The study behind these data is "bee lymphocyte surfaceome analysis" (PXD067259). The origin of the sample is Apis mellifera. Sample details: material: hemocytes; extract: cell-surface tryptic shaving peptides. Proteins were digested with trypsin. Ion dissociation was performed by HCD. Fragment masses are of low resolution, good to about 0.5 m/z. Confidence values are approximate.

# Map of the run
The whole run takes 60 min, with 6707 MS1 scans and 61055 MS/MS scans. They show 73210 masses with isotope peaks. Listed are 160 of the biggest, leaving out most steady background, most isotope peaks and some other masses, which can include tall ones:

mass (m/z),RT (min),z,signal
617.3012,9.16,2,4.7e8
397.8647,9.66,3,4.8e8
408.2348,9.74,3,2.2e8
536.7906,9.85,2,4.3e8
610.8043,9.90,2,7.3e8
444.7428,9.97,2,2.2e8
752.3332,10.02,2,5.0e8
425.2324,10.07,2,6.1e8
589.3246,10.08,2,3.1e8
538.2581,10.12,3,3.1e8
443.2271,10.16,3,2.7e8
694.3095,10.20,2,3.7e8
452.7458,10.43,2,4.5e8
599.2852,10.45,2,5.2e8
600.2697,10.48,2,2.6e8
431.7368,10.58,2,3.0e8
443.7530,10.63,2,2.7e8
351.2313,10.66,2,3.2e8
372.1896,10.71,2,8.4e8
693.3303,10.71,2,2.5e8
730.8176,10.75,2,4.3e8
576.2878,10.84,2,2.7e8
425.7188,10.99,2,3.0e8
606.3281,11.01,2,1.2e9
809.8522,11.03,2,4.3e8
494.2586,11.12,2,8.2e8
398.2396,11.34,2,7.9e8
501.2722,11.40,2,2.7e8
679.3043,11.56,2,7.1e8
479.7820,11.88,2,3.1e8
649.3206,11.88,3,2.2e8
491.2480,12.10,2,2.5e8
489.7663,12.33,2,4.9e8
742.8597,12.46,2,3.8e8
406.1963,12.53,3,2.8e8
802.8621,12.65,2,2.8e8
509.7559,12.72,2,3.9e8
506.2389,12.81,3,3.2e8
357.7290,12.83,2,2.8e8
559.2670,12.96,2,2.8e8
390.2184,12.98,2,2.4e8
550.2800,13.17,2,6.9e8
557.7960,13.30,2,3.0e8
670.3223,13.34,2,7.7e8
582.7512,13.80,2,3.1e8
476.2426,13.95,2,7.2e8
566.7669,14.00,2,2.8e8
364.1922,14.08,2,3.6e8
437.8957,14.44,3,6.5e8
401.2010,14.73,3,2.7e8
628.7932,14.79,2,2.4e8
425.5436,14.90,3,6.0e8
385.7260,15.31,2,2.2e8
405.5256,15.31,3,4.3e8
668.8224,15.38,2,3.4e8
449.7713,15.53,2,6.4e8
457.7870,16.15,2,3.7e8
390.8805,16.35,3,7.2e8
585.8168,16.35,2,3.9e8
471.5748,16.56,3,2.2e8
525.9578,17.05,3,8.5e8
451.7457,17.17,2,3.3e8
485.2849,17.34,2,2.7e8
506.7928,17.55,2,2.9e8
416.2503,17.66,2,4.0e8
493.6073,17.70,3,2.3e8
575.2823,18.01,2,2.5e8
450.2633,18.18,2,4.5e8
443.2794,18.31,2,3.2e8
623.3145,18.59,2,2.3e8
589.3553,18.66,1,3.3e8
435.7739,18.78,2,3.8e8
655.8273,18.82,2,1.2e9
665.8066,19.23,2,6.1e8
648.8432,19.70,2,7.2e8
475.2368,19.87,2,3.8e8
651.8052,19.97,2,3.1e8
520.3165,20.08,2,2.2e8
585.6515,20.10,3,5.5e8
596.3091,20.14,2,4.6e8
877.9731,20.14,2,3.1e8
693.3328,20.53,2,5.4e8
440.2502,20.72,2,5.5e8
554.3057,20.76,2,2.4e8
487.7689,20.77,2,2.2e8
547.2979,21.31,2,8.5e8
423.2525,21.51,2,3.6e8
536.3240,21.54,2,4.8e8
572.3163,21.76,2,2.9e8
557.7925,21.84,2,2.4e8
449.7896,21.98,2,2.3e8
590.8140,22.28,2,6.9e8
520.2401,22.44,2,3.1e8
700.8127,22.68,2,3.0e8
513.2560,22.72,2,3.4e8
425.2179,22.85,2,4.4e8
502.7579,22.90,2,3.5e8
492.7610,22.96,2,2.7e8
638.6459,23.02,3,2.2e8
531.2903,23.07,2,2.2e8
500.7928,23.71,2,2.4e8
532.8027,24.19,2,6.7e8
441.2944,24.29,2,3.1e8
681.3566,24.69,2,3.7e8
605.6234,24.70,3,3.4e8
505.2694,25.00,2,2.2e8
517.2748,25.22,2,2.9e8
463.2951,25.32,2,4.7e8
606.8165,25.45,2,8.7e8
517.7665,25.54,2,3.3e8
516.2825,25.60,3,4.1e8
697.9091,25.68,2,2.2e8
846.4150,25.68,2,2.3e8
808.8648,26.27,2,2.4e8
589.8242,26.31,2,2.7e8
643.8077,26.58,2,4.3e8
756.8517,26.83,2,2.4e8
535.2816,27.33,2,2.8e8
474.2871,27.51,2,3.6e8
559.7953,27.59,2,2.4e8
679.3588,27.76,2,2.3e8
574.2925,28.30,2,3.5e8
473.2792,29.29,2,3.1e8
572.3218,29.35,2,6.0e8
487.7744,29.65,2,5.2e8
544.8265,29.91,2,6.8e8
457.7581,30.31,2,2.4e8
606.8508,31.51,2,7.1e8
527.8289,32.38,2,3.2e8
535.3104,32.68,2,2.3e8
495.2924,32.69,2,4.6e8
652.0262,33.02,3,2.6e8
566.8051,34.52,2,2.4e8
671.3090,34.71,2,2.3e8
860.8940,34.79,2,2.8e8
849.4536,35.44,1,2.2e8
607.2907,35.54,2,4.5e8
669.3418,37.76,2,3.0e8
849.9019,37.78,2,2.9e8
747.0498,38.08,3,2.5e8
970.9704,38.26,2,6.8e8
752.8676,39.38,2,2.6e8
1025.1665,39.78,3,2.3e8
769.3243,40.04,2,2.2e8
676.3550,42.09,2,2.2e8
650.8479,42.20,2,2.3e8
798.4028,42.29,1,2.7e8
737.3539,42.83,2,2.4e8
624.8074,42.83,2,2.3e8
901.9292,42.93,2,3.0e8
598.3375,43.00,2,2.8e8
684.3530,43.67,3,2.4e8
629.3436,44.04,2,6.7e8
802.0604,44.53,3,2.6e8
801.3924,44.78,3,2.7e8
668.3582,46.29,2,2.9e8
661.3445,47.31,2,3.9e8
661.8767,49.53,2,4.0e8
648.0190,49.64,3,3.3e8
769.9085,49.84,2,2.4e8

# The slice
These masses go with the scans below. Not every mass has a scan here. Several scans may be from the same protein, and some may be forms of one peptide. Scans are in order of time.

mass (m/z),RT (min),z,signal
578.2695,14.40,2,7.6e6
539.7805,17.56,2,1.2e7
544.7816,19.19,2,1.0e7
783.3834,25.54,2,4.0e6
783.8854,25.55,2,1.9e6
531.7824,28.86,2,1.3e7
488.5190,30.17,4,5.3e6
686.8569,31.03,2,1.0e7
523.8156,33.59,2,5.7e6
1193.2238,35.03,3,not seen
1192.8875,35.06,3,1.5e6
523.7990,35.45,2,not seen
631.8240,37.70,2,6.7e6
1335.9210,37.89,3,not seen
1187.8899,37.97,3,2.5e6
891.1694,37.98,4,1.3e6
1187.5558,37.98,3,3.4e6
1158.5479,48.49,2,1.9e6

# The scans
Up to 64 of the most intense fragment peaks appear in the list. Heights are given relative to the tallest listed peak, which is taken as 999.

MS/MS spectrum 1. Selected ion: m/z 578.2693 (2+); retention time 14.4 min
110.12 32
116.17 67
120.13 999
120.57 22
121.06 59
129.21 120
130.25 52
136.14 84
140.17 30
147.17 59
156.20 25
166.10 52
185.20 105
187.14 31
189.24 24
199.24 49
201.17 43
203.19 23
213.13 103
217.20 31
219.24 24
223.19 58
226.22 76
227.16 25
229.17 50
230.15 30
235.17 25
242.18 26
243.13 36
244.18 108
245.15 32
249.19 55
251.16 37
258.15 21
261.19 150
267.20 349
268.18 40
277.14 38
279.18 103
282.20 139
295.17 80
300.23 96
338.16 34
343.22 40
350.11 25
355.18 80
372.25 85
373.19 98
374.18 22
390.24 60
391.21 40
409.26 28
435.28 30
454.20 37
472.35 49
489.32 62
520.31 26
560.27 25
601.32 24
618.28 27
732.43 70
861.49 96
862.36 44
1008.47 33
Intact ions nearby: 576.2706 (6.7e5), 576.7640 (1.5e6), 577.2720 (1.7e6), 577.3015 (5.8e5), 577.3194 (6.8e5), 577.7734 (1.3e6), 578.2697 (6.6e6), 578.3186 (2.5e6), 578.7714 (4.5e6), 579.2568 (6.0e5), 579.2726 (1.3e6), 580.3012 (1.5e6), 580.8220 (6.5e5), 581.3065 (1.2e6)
Leading candidate: FFENEVENK, very high, 99%
Peak annotations:
129.21: y1-H2O
147.17: y1
243.13: y2-H2O
244.18: y2-NH3
261.19: y2
267.20: a2
277.14: b2-H2O
295.17: b2
372.25: y3-H2O
373.19: y3-NH3
374.18: y3-NH3 isotope
390.24: y3
472.35: y4-NH3
489.32: y4
520.31: b4-H2O
601.32: y5-NH3
618.28: y5
732.43: y6
861.49: y7
862.36: y7 isotope
1008.47: y8

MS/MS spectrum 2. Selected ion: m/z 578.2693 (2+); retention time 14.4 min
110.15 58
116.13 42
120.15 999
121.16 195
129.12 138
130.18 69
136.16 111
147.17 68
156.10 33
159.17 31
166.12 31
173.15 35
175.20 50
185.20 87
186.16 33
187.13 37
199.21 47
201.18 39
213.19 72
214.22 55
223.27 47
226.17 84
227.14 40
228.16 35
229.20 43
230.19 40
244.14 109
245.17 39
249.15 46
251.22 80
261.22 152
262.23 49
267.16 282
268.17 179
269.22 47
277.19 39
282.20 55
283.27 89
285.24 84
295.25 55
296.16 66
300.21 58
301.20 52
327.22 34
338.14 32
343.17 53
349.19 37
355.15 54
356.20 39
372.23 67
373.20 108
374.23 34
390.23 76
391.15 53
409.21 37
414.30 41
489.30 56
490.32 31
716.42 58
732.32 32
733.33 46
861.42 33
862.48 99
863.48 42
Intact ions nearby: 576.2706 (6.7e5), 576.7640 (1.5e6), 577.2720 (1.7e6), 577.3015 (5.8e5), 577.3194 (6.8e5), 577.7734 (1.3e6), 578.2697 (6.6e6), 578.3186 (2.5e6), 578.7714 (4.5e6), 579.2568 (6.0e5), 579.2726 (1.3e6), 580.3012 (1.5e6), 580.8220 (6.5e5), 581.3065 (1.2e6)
Same precursor as scan 1 and at about the same time. The peaks in common include scan 1's b2, y1, y2, y3, y4, y6 and y7.
Leading candidate: FFENEVENK, very high, 99%
Peak annotations:
129.12: y1-H2O
147.17: y1
244.14: y2-NH3
261.22: y2
267.16: a2
277.19: b2-H2O
295.25: b2
372.23: y3-H2O
373.20: y3-NH3
374.23: y3-NH3 isotope
390.23: y3
489.30: y4
732.32: y6
861.42: y7

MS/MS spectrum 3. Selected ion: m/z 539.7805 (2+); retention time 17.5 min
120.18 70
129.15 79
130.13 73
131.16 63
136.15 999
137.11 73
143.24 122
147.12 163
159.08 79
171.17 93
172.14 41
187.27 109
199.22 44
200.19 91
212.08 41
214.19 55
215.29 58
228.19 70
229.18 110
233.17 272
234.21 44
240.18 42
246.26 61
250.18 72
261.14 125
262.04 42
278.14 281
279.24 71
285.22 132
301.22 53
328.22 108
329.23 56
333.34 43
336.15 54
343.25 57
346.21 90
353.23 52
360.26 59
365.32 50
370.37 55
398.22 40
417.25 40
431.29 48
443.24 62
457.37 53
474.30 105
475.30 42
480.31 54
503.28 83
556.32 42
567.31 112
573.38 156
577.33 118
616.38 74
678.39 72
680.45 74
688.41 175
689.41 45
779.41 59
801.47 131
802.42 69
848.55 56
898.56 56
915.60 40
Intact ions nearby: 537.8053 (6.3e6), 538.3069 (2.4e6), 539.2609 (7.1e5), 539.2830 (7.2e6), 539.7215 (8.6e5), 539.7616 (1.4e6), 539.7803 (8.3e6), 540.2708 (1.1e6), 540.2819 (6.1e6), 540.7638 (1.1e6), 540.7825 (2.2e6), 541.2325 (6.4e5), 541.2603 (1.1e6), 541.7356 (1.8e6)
Leading candidate: YNLDVNNVK, very high, 99%
Peak annotations:
129.15: y1-H2O
147.12: y1
228.19: y2-H2O
229.18: y2-NH3
246.26: y2
250.18: a2
261.14: b2-NH3
278.14: b2
343.25: y3-NH3
360.26: y3
474.30: y4
475.30: y4 isotope
556.32: y5-NH3
573.38: y5
577.33: a5
688.41: y6
689.41: y6 isotope
801.47: y7
802.42: y7 isotope
898.56: y8-NH3
915.60: y8

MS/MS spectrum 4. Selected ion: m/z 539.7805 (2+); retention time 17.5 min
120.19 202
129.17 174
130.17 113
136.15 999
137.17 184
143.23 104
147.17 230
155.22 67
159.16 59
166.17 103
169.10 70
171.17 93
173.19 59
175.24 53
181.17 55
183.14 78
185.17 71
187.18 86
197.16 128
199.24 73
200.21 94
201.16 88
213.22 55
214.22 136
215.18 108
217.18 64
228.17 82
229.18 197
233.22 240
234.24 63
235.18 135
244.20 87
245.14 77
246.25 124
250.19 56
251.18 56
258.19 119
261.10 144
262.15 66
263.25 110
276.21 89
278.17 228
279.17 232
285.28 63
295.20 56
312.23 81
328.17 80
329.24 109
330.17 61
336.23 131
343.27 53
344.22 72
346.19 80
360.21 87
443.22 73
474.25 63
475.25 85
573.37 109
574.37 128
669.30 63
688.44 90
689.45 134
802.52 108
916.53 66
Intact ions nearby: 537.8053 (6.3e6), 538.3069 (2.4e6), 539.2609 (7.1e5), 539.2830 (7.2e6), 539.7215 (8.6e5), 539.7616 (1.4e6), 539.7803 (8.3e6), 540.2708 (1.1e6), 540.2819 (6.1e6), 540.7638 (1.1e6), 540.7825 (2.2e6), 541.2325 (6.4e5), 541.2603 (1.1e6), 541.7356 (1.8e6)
The same precursor as scan 3 and at about the same time. Shared peaks include that scan's b2, y1, y2, y3, y4, y5 and y6.
Leading candidate: YNLDVNNVK, very high, 99%
Peak annotations:
129.17: y1-H2O
147.17: y1
228.17: y2-H2O
229.18: y2-NH3
246.25: y2
250.19: a2
261.10: b2-NH3
278.17: b2
343.27: y3-NH3
360.21: y3
474.25: y4
573.37: y5
688.44: y6

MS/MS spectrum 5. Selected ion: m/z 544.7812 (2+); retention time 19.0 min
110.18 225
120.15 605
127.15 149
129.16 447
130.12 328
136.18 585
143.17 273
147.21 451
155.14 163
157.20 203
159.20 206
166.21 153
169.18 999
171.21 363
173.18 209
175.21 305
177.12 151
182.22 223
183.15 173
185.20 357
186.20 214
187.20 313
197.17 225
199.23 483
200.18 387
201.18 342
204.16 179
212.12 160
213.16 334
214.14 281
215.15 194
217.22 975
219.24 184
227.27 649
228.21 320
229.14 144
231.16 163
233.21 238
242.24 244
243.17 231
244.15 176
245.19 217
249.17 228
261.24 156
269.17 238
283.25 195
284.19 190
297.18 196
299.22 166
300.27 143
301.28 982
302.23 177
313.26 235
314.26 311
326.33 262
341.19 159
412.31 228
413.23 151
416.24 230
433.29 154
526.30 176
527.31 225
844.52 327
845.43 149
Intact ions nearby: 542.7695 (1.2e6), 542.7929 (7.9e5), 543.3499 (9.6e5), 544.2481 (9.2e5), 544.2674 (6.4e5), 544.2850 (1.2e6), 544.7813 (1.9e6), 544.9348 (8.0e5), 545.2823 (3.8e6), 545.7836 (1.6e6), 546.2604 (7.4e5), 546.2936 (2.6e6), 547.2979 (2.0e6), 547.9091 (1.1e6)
Leading candidate: unknown

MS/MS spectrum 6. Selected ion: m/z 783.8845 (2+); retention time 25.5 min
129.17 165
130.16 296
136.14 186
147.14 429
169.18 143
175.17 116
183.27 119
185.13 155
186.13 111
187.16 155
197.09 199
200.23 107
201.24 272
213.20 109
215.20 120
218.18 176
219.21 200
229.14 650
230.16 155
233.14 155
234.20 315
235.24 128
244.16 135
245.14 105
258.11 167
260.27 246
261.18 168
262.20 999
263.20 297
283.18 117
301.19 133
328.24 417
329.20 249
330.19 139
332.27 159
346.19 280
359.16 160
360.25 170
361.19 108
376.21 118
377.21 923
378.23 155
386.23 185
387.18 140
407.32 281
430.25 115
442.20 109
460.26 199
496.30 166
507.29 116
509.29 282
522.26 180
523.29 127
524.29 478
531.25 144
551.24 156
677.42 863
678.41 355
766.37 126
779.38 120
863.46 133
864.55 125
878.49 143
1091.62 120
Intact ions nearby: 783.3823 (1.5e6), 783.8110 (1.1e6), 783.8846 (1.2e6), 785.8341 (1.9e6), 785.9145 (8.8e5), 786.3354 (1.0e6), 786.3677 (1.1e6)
Leading candidate: LDVFNNGEPAYQAK via the M+1 peak, very high, 99%
Peak annotations:
129.17: y1-H2O
130.16: y1-NH3
136.14: Imm-Y
147.14: y1
200.23: y2-H2O
201.24: a2 or y2-NH3
218.18: y2
229.14: b2
328.24: b3
346.19: y3
509.29: y4
677.42: y6
678.41: y6 isotope
863.46: y8
1091.62: y10

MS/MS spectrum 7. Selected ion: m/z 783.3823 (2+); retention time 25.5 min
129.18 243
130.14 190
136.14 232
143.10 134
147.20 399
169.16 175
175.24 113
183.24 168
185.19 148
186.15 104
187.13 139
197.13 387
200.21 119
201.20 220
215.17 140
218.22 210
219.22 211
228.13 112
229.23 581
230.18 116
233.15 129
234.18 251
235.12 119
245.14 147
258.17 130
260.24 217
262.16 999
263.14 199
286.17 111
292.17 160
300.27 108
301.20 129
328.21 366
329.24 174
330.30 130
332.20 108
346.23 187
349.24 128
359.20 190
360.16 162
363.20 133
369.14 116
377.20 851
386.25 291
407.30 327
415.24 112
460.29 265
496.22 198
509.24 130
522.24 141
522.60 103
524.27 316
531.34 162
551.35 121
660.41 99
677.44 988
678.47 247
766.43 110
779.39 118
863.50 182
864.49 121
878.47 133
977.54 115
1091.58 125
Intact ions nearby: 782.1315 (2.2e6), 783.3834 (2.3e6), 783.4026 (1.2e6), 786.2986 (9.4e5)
Leading candidate: LDVFNNGEPAYQAK, very high, 99%
Peak annotations:
129.18: y1-H2O
136.14: Imm-Y
147.20: y1
200.21: y2-H2O
201.20: a2 or y2-NH3
218.22: y2
229.23: b2
300.27: a3
328.21: b3
346.23: y3
509.24: y4
660.41: y6-NH3 or y12-H2O++
677.44: y6
678.47: y6 isotope
863.50: y8
864.49: y8 isotope
977.54: y9
1091.58: y10

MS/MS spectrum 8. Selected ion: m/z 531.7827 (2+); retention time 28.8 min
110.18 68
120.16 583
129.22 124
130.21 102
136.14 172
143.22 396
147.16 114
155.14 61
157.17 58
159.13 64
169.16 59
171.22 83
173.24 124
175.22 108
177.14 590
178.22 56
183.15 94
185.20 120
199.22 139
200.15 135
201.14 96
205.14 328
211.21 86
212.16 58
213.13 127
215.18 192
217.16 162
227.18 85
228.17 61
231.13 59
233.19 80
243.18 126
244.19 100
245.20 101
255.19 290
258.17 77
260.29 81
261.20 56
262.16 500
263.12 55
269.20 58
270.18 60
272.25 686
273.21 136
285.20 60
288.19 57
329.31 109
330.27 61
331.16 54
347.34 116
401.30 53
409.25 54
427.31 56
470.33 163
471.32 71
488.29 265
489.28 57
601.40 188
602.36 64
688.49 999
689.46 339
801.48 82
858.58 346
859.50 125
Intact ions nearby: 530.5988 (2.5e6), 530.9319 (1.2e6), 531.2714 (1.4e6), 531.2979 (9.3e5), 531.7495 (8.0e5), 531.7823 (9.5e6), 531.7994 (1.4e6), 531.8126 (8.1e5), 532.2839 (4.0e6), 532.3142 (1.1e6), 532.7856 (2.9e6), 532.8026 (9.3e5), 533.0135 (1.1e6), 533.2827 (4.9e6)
Leading candidate: GFGISISEPR, very high, 99%
Peak annotations:
120.16: Imm-F
157.17: y1-H2O
175.22: y1
177.14: a2
205.14: b2
255.19: y2-NH3
262.16: b3
272.25: y2
347.34: a4
401.30: y3
470.33: y4-H2O
488.29: y4
489.28: y4 isotope
601.40: y5
602.36: y5 isotope
688.49: y6
689.46: y6 isotope
801.48: y7
858.58: y8
859.50: y8 isotope

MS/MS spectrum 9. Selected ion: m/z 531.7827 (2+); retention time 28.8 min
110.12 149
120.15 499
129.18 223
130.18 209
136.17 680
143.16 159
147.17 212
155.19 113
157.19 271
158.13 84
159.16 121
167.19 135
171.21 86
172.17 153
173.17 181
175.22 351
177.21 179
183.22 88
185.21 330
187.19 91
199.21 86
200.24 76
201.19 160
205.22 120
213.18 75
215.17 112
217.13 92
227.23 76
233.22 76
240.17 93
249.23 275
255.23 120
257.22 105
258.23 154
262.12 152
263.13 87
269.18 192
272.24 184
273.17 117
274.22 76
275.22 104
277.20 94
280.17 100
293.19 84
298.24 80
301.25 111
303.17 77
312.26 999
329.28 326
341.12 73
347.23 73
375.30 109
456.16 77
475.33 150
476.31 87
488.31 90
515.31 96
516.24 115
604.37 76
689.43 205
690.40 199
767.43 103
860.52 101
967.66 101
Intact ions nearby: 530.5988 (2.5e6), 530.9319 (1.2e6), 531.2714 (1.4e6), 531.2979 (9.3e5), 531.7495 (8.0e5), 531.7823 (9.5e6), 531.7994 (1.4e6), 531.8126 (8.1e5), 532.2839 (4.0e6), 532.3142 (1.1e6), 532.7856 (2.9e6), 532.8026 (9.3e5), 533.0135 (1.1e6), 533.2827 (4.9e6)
The same precursor as scan 8 and at about the same time. Shared peaks include that scan's b2, b3, y1, y2 and y4.
Leading candidate: GFGISISEPR, very high, 99%
Peak annotations:
120.15: Imm-F
157.19: y1-H2O
175.22: y1
177.21: a2
187.19: b2-H2O
205.22: b2
255.23: y2-NH3
262.12: b3
272.24: y2
301.25: y5++
347.23: a4
375.30: b4
488.31: y4

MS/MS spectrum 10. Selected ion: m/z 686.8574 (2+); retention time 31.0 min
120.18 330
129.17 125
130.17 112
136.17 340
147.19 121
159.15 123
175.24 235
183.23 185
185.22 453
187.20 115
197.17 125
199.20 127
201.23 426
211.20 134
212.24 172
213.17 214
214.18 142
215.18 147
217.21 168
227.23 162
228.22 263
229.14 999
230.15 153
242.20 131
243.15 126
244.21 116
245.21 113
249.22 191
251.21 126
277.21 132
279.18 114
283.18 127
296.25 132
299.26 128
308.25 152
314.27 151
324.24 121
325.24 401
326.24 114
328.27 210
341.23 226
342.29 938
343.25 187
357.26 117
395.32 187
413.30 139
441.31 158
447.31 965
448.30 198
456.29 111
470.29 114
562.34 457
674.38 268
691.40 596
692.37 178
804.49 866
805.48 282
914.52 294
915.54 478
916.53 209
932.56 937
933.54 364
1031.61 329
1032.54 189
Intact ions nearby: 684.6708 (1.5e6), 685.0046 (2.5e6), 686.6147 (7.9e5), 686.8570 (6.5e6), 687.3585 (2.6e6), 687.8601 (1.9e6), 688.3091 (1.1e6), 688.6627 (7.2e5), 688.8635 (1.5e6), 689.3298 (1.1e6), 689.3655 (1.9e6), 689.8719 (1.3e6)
Leading candidate: IDLVQLEDGGTGR, very high, 99%
Peak annotations:
175.24: y1
201.23: a2
211.20: b2-H2O
215.18: y2-NH3
229.14: b2
314.27: a3
324.24: b3-H2O
342.29: b3
413.30: a4
441.31: b4
447.31: y5
448.30: y5 isotope
562.34: y6
674.38: y7-NH3
691.40: y7
692.37: y7 isotope
804.49: y8
805.48: y8 isotope
914.52: y9-H2O
915.54: y9-NH3
916.53: y9-NH3 isotope
932.56: y9
933.54: y9 isotope
1031.61: y10
1032.54: y10 isotope

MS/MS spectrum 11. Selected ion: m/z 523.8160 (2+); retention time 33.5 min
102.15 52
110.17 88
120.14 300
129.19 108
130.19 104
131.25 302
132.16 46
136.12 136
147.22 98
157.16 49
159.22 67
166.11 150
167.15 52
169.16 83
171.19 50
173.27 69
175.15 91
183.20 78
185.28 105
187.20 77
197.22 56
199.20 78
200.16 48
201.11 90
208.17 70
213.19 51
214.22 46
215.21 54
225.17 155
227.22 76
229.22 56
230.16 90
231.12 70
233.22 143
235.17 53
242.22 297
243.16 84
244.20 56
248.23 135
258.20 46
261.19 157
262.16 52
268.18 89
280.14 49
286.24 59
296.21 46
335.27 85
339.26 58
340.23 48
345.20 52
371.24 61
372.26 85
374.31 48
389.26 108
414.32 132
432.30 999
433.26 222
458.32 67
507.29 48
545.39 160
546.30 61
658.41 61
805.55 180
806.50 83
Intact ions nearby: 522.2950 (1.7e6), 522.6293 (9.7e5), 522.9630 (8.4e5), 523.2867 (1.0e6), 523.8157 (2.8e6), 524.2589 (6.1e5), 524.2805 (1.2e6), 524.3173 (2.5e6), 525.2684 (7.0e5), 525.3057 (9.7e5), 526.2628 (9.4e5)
Leading candidate: IQFIIPSTK, very high, 99%
Peak annotations:
120.14: Imm-F
129.19: y1-H2O
147.22: y1
225.17: b2-NH3
230.16: y2-H2O
242.22: b2
248.23: y2
335.27: y3
371.24: b3-H2O
372.26: b3-NH3
389.26: b3
414.32: y4-H2O
432.30: y4
433.26: y4 isotope
545.39: y5
546.30: y5 isotope
658.41: y6
805.55: y7
806.50: y7 isotope

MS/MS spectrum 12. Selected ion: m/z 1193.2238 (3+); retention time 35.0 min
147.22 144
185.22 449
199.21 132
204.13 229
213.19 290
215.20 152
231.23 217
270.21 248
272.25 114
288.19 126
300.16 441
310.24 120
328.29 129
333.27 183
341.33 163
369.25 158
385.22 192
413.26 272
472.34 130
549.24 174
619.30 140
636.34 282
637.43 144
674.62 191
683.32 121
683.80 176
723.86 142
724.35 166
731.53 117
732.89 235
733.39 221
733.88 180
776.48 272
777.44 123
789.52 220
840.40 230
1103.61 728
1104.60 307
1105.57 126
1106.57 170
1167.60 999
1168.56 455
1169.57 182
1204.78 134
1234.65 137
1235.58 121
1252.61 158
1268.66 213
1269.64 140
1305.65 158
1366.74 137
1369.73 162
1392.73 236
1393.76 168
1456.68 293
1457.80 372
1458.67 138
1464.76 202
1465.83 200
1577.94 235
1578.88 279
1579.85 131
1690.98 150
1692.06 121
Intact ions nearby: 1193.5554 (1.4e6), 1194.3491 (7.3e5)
Leading candidate: VLGVDDQQHNQTEIITESISTTPTEGM(+15.99)SSEGEK via the M+1 peak, very high, 99%
Peak annotations:
147.22: y1
185.22: a2
213.19: b2
270.21: b3
300.16: b6++
333.27: y3
341.33: a4
369.25: b4
549.24: y5
619.30: y6-NH3
636.34: y6
637.43: y6 isotope
732.89: b13++
789.52: b14++
840.40: y8
1103.61: y30+++
1106.57: b10
1167.60: y11
1168.56: y11 isotope
1234.65: b11
1235.58: b11 isotope
1268.66: y12
1269.64: y12 isotope
1456.68: y14
1464.76: b13
1465.83: b13 isotope
1577.94: b14
1578.88: b14 isotope
1690.98: b15
1692.06: b15 isotope

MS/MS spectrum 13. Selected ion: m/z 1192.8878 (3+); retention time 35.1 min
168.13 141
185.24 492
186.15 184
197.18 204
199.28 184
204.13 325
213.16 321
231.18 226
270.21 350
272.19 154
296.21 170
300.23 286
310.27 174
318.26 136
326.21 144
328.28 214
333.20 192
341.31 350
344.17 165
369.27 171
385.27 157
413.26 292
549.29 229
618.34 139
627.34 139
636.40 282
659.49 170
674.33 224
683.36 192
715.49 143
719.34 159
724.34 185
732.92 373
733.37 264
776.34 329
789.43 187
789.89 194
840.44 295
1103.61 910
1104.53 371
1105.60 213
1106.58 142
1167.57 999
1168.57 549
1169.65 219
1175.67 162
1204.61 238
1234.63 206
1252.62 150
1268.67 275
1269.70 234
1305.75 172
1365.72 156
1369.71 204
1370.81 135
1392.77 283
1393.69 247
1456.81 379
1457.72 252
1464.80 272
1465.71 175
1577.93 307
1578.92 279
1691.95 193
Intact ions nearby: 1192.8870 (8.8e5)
Leading candidate: VLGVDDQQHNQTEIITESISTTPTEGM(+15.99)SSEGEK, very high, 98%
Peak annotations:
185.24: a2
213.16: b2
270.21: b3
300.23: b6++
333.20: y3
341.31: a4
369.27: b4
549.29: y5
618.34: y6-H2O
636.40: y6
732.92: b13++
789.43: b14++
840.44: y8
1103.61: y30+++
1167.57: y11
1168.57: y11 isotope
1234.63: b11
1268.67: y12
1269.70: y12 isotope
1369.71: y13
1370.81: y13 isotope
1456.81: y14
1457.72: y14 isotope
1464.80: b13
1465.71: b13 isotope
1577.93: b14
1578.92: b14 isotope

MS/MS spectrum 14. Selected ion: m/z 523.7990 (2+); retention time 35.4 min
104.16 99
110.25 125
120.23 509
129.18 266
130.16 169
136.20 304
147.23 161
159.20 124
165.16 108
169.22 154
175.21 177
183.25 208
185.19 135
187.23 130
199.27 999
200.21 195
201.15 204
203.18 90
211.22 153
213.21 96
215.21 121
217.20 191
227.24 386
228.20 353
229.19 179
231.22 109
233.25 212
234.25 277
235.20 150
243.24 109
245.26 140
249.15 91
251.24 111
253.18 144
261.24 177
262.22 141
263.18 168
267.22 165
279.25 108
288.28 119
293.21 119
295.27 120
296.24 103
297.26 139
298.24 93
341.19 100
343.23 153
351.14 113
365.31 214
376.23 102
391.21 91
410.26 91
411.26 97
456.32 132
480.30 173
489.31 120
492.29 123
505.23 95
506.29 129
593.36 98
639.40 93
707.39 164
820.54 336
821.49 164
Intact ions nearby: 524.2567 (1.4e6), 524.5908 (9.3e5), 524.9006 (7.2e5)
Leading candidate: LILNLDMSK, very high, 99%
Peak annotations:
104.16: Imm-M
129.18: y1-H2O
147.23: y1
199.27: a2
217.20: y2-NH3
227.24: b2
234.25: y2
297.26: y5++
365.31: y3
480.30: y4
593.36: y5
707.39: y6
820.54: y7
821.49: y7 isotope

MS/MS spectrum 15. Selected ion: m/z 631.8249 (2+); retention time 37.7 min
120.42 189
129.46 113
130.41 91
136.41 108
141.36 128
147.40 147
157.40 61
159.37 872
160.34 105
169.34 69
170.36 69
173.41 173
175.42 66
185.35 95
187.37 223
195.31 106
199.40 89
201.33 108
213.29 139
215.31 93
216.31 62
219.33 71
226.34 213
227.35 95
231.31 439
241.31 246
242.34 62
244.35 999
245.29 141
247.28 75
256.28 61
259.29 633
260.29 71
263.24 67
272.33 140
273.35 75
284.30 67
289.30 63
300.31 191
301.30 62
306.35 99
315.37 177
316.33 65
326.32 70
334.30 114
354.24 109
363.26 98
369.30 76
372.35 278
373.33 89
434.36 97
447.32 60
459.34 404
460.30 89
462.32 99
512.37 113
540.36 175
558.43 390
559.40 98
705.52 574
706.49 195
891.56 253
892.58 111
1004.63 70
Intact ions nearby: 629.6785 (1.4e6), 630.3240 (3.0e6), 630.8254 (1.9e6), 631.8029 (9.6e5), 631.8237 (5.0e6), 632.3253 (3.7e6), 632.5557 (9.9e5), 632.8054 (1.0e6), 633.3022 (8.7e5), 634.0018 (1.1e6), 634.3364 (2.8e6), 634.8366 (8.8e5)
Leading candidate: EELWFVSGAPK, very high, 99%
Peak annotations:
147.40: y1
159.37: Imm-W
226.34: y2-H2O
231.31: a2
241.31: b2-H2O
244.35: y2
259.29: b2
315.37: y3
354.24: b3-H2O
372.35: b3 or y4
459.34: y5
460.30: y5 isotope
540.36: b4-H2O
558.43: y6 or b4
705.52: y7
706.49: y7 isotope
891.56: b7 or y8
1004.63: y9

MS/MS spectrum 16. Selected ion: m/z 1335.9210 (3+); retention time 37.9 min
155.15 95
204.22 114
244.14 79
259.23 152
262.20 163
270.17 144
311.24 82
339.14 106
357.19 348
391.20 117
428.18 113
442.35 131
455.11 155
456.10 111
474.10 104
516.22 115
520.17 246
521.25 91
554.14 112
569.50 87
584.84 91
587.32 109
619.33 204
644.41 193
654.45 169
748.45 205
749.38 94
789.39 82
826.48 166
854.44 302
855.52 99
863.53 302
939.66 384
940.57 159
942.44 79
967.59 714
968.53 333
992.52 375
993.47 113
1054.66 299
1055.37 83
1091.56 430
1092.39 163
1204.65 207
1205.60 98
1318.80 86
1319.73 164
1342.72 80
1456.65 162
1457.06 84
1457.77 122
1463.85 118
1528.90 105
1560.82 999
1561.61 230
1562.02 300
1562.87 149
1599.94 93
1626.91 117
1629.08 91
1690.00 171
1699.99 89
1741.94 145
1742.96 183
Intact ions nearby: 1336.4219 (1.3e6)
Leading candidate: RTEEAGPLISGDDDAVDTGEGTEEPGSDIVEDEVEESR via the M+1 peak, very high, 99%
Peak annotations:
244.14: y2-H2O
262.20: y2
391.20: y3
516.22: b4
587.32: b5
619.33: y5
644.41: b6
748.45: y6
749.38: y6 isotope
826.48: a8
854.44: b8
855.52: b8 isotope
863.53: y7
939.66: a9
967.59: b9
968.53: b9 isotope
992.52: y8
993.47: y8 isotope
1054.66: b10
1091.56: y9
1092.39: y9 isotope
1204.65: y10
1205.60: y10 isotope
1319.73: y11
1456.65: b14
1463.85: y13
1560.82: y14
1626.91: b16
1741.94: b17

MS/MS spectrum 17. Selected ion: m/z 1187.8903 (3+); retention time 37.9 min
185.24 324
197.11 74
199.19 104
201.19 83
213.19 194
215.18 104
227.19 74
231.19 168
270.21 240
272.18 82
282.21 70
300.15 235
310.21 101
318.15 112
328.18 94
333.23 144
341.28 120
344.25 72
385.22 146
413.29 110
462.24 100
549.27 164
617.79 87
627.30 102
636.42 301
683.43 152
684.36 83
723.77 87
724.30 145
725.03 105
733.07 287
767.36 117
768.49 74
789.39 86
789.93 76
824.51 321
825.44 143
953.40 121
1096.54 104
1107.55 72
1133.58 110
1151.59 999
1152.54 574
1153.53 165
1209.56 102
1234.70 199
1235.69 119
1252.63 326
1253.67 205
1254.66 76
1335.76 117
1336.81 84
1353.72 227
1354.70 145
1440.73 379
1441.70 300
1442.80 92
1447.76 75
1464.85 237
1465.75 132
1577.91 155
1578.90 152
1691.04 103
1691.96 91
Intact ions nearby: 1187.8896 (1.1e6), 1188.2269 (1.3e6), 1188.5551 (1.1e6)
Leading candidate: VLGVDDQQHNQTEIITESISTTPTEGMSSEGEK via the M+1 peak, high, 95%
Peak annotations:
185.24: a2
213.19: b2
270.21: b3
333.23: y3
462.24: y4
549.27: y5
636.42: y6
733.07: b13++
767.36: y7
768.49: y7 isotope
789.39: b14++
824.51: y8
825.44: y8 isotope
953.40: y9
1133.58: y11-H2O
1151.59: y11
1152.54: y11 isotope
1234.70: b11
1235.69: b11 isotope
1252.63: y12
1253.67: y12 isotope
1335.76: b12
1336.81: b12 isotope
1353.72: y13
1354.70: y13 isotope
1440.73: y14
1441.70: y14 isotope
1447.76: b13-NH3
1464.85: b13
1465.75: b13 isotope
1577.91: b14
1578.90: b14 isotope
1691.04: b15
1691.96: b15 isotope

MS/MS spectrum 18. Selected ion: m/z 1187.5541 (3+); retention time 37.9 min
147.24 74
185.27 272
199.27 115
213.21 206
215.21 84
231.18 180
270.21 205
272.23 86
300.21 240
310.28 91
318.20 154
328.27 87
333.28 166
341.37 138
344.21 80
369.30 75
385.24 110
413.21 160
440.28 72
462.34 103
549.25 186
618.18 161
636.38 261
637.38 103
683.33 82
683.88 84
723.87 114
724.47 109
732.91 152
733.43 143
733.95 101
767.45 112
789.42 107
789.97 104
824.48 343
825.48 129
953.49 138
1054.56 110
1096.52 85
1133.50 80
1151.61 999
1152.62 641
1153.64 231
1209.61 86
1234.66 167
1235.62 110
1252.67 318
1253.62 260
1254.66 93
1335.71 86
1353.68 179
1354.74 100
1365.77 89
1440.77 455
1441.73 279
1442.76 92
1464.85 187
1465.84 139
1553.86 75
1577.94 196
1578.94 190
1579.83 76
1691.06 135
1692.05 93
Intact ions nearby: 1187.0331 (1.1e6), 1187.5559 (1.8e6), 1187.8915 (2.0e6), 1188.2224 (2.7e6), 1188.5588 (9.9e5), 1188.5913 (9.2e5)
Compared with scan 13, this peptide measures about 16.00 Da lighter. Recurring here: that scan's b11, b13, b13++, b14, b14++, y3, y5 and y6. Moved by the same mass: that scan's y8 to 824.48, y11 to 1151.61, y12 to 1252.67, y13 to 1353.68, y14 to 1440.77.
Leading candidate: VLGVDDQQHNQTEIITESISTTPTEGMSSEGEK, very high, 99%
Peak annotations:
147.24: y1
185.27: a2
213.21: b2
270.21: b3
300.21: b6++
333.28: y3
341.37: a4
369.30: b4
462.34: y4
549.25: y5
618.18: b11++
636.38: y6
637.38: y6 isotope
732.91: b13++
767.45: y7
789.42: b14++
824.48: y8
825.48: y8 isotope
953.49: y9
1054.56: y10
1133.50: y11-H2O
1151.61: y11
1152.62: y11 isotope
1234.66: b11
1252.67: y12
1253.62: y12 isotope
1335.71: b12
1353.68: y13
1354.74: y13 isotope
1440.77: y14
1441.73: y14 isotope
1464.85: b13
1465.84: b13 isotope
1553.86: y15
1577.94: b14
1578.94: b14 isotope
1691.06: b15
1692.05: b15 isotope

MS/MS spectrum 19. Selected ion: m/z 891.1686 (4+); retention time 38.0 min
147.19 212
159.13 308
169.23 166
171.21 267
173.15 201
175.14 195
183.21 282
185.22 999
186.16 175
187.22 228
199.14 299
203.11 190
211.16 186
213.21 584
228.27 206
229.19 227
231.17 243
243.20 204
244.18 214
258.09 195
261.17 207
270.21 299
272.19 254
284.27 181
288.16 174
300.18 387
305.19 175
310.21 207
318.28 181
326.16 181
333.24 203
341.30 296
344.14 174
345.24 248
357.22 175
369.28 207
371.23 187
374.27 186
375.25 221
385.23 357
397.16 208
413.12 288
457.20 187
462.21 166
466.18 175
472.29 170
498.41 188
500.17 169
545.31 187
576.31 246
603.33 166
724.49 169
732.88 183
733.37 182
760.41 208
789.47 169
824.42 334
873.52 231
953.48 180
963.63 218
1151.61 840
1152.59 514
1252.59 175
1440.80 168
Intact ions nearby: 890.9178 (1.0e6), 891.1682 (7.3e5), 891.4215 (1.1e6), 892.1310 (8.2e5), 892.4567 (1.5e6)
Leading candidate: VLGVDDQQHNQTEIITESISTTPTEGMSSEGEK via the M+1 peak, high, 90%
Peak annotations:
147.19: y1
185.22: a2
213.21: b2
270.21: b3
300.18: b6++
333.24: y3
341.30: a4
369.28: b4
462.21: y4
576.31: y11++
732.88: b13++
789.47: b14++
824.42: y8
953.48: y9
1151.61: y11
1152.59: y11 isotope
1252.59: y12
1440.80: y14

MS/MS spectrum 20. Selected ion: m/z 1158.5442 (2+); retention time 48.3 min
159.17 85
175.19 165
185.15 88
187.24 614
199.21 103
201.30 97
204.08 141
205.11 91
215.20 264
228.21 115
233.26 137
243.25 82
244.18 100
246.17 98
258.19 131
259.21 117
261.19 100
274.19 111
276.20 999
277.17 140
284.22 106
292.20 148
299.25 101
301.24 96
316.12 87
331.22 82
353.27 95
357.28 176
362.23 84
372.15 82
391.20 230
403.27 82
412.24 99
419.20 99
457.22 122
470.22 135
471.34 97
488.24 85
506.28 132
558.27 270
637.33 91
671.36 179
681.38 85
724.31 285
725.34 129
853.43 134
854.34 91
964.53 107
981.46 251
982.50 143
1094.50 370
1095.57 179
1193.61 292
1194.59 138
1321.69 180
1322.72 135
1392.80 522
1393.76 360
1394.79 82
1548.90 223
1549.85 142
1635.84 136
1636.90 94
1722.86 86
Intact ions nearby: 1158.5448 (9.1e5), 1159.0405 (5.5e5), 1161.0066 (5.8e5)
Leading candidate: TIFGSSSSGVAQVIQESMDDTR via the M+1 peak, very high, 99%
Peak annotations:
175.19: y1
187.24: a2
215.20: b2
258.19: y2-H2O
276.20: y2
362.23: b3
391.20: y3
419.20: b4
488.24: y4-H2O or b5-H2O
506.28: y4 or b5
637.33: y5
724.31: y6
725.34: y6 isotope
853.43: y7
854.34: y7 isotope
981.46: y8
982.50: y8 isotope
1094.50: y9
1095.57: y9 isotope
1193.61: y10
1194.59: y10 isotope
1321.69: y11
1322.72: y11 isotope
1392.80: y12
1393.76: y12 isotope
1548.90: y14
1549.85: y14 isotope
1635.84: y15
1636.90: y15 isotope
1722.86: y16

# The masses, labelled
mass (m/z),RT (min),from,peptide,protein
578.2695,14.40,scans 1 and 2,FFENEVENK,Integrin alpha-8-like (A0A7M7L551)
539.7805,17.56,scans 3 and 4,YNLDVNNVK,Integrin alpha-8-like (A0A7M7L551)
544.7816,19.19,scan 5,unassigned,-
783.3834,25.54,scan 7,LDVFNNGEPAYQAK,Integrin alpha-8-like (A0A7M7L551)
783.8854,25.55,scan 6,LDVFNNGEPAYQAK via the M+1 peak,Integrin alpha-8-like (A0A7M7L551)
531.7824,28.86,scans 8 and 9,GFGISISEPR,Integrin alpha-8-like (A0A7M7L551)
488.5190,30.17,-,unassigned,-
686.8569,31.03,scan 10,IDLVQLEDGGTGR,Nucleoprotein TPR (A0A7M7GU02)
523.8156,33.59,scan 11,IQFIIPSTK,Integrin alpha-8-like (A0A7M7L551)
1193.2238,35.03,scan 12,VLGVDDQQHNQTEIITESISTTPTEGM(+15.99)SSEGEK via the M+1 peak,Nucleoprotein TPR (A0A7M7GU02)
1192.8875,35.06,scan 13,VLGVDDQQHNQTEIITESISTTPTEGM(+15.99)SSEGEK,Nucleoprotein TPR (A0A7M7GU02)
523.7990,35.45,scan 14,LILNLDMSK,Integrin alpha-8-like (A0A7M7L551)
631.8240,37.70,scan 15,EELWFVSGAPK,Integrin alpha-8-like (A0A7M7L551)
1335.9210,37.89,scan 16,RTEEAGPLISGDDDAVDTGEGTEEPGSDIVEDEVEESR via the M+1 peak,Nucleoprotein TPR (A0A7M7GU02)
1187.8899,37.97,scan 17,VLGVDDQQHNQTEIITESISTTPTEGMSSEGEK via the M+1 peak,Nucleoprotein TPR (A0A7M7GU02)
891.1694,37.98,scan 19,VLGVDDQQHNQTEIITESISTTPTEGMSSEGEK via the M+1 peak,Nucleoprotein TPR (A0A7M7GU02)
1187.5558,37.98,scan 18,VLGVDDQQHNQTEIITESISTTPTEGMSSEGEK,Nucleoprotein TPR (A0A7M7GU02)
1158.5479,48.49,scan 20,TIFGSSSSGVAQVIQESMDDTR via the M+1 peak,Nucleoprotein TPR (A0A7M7GU02)

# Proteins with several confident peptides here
- Scans 1, 2, 3, 4, 6, 7, 8, 9, 11, 14 and 15: 7 peptides of Integrin alpha-8-like (LOC107964400, A0A7M7L551). These scans cover residues 30-38, 169-177, 243-251, 274-284, 438-447, 598-611 and 655-663 of its 1006 residues.
- Scans 10, 12, 13, 16, 17, 18, 19 and 20: 4 peptides of Nucleoprotein TPR (LOC412508, A0A7M7GU02). These scans cover residues 2118-2152 and 2209-2279 of its 2378 residues.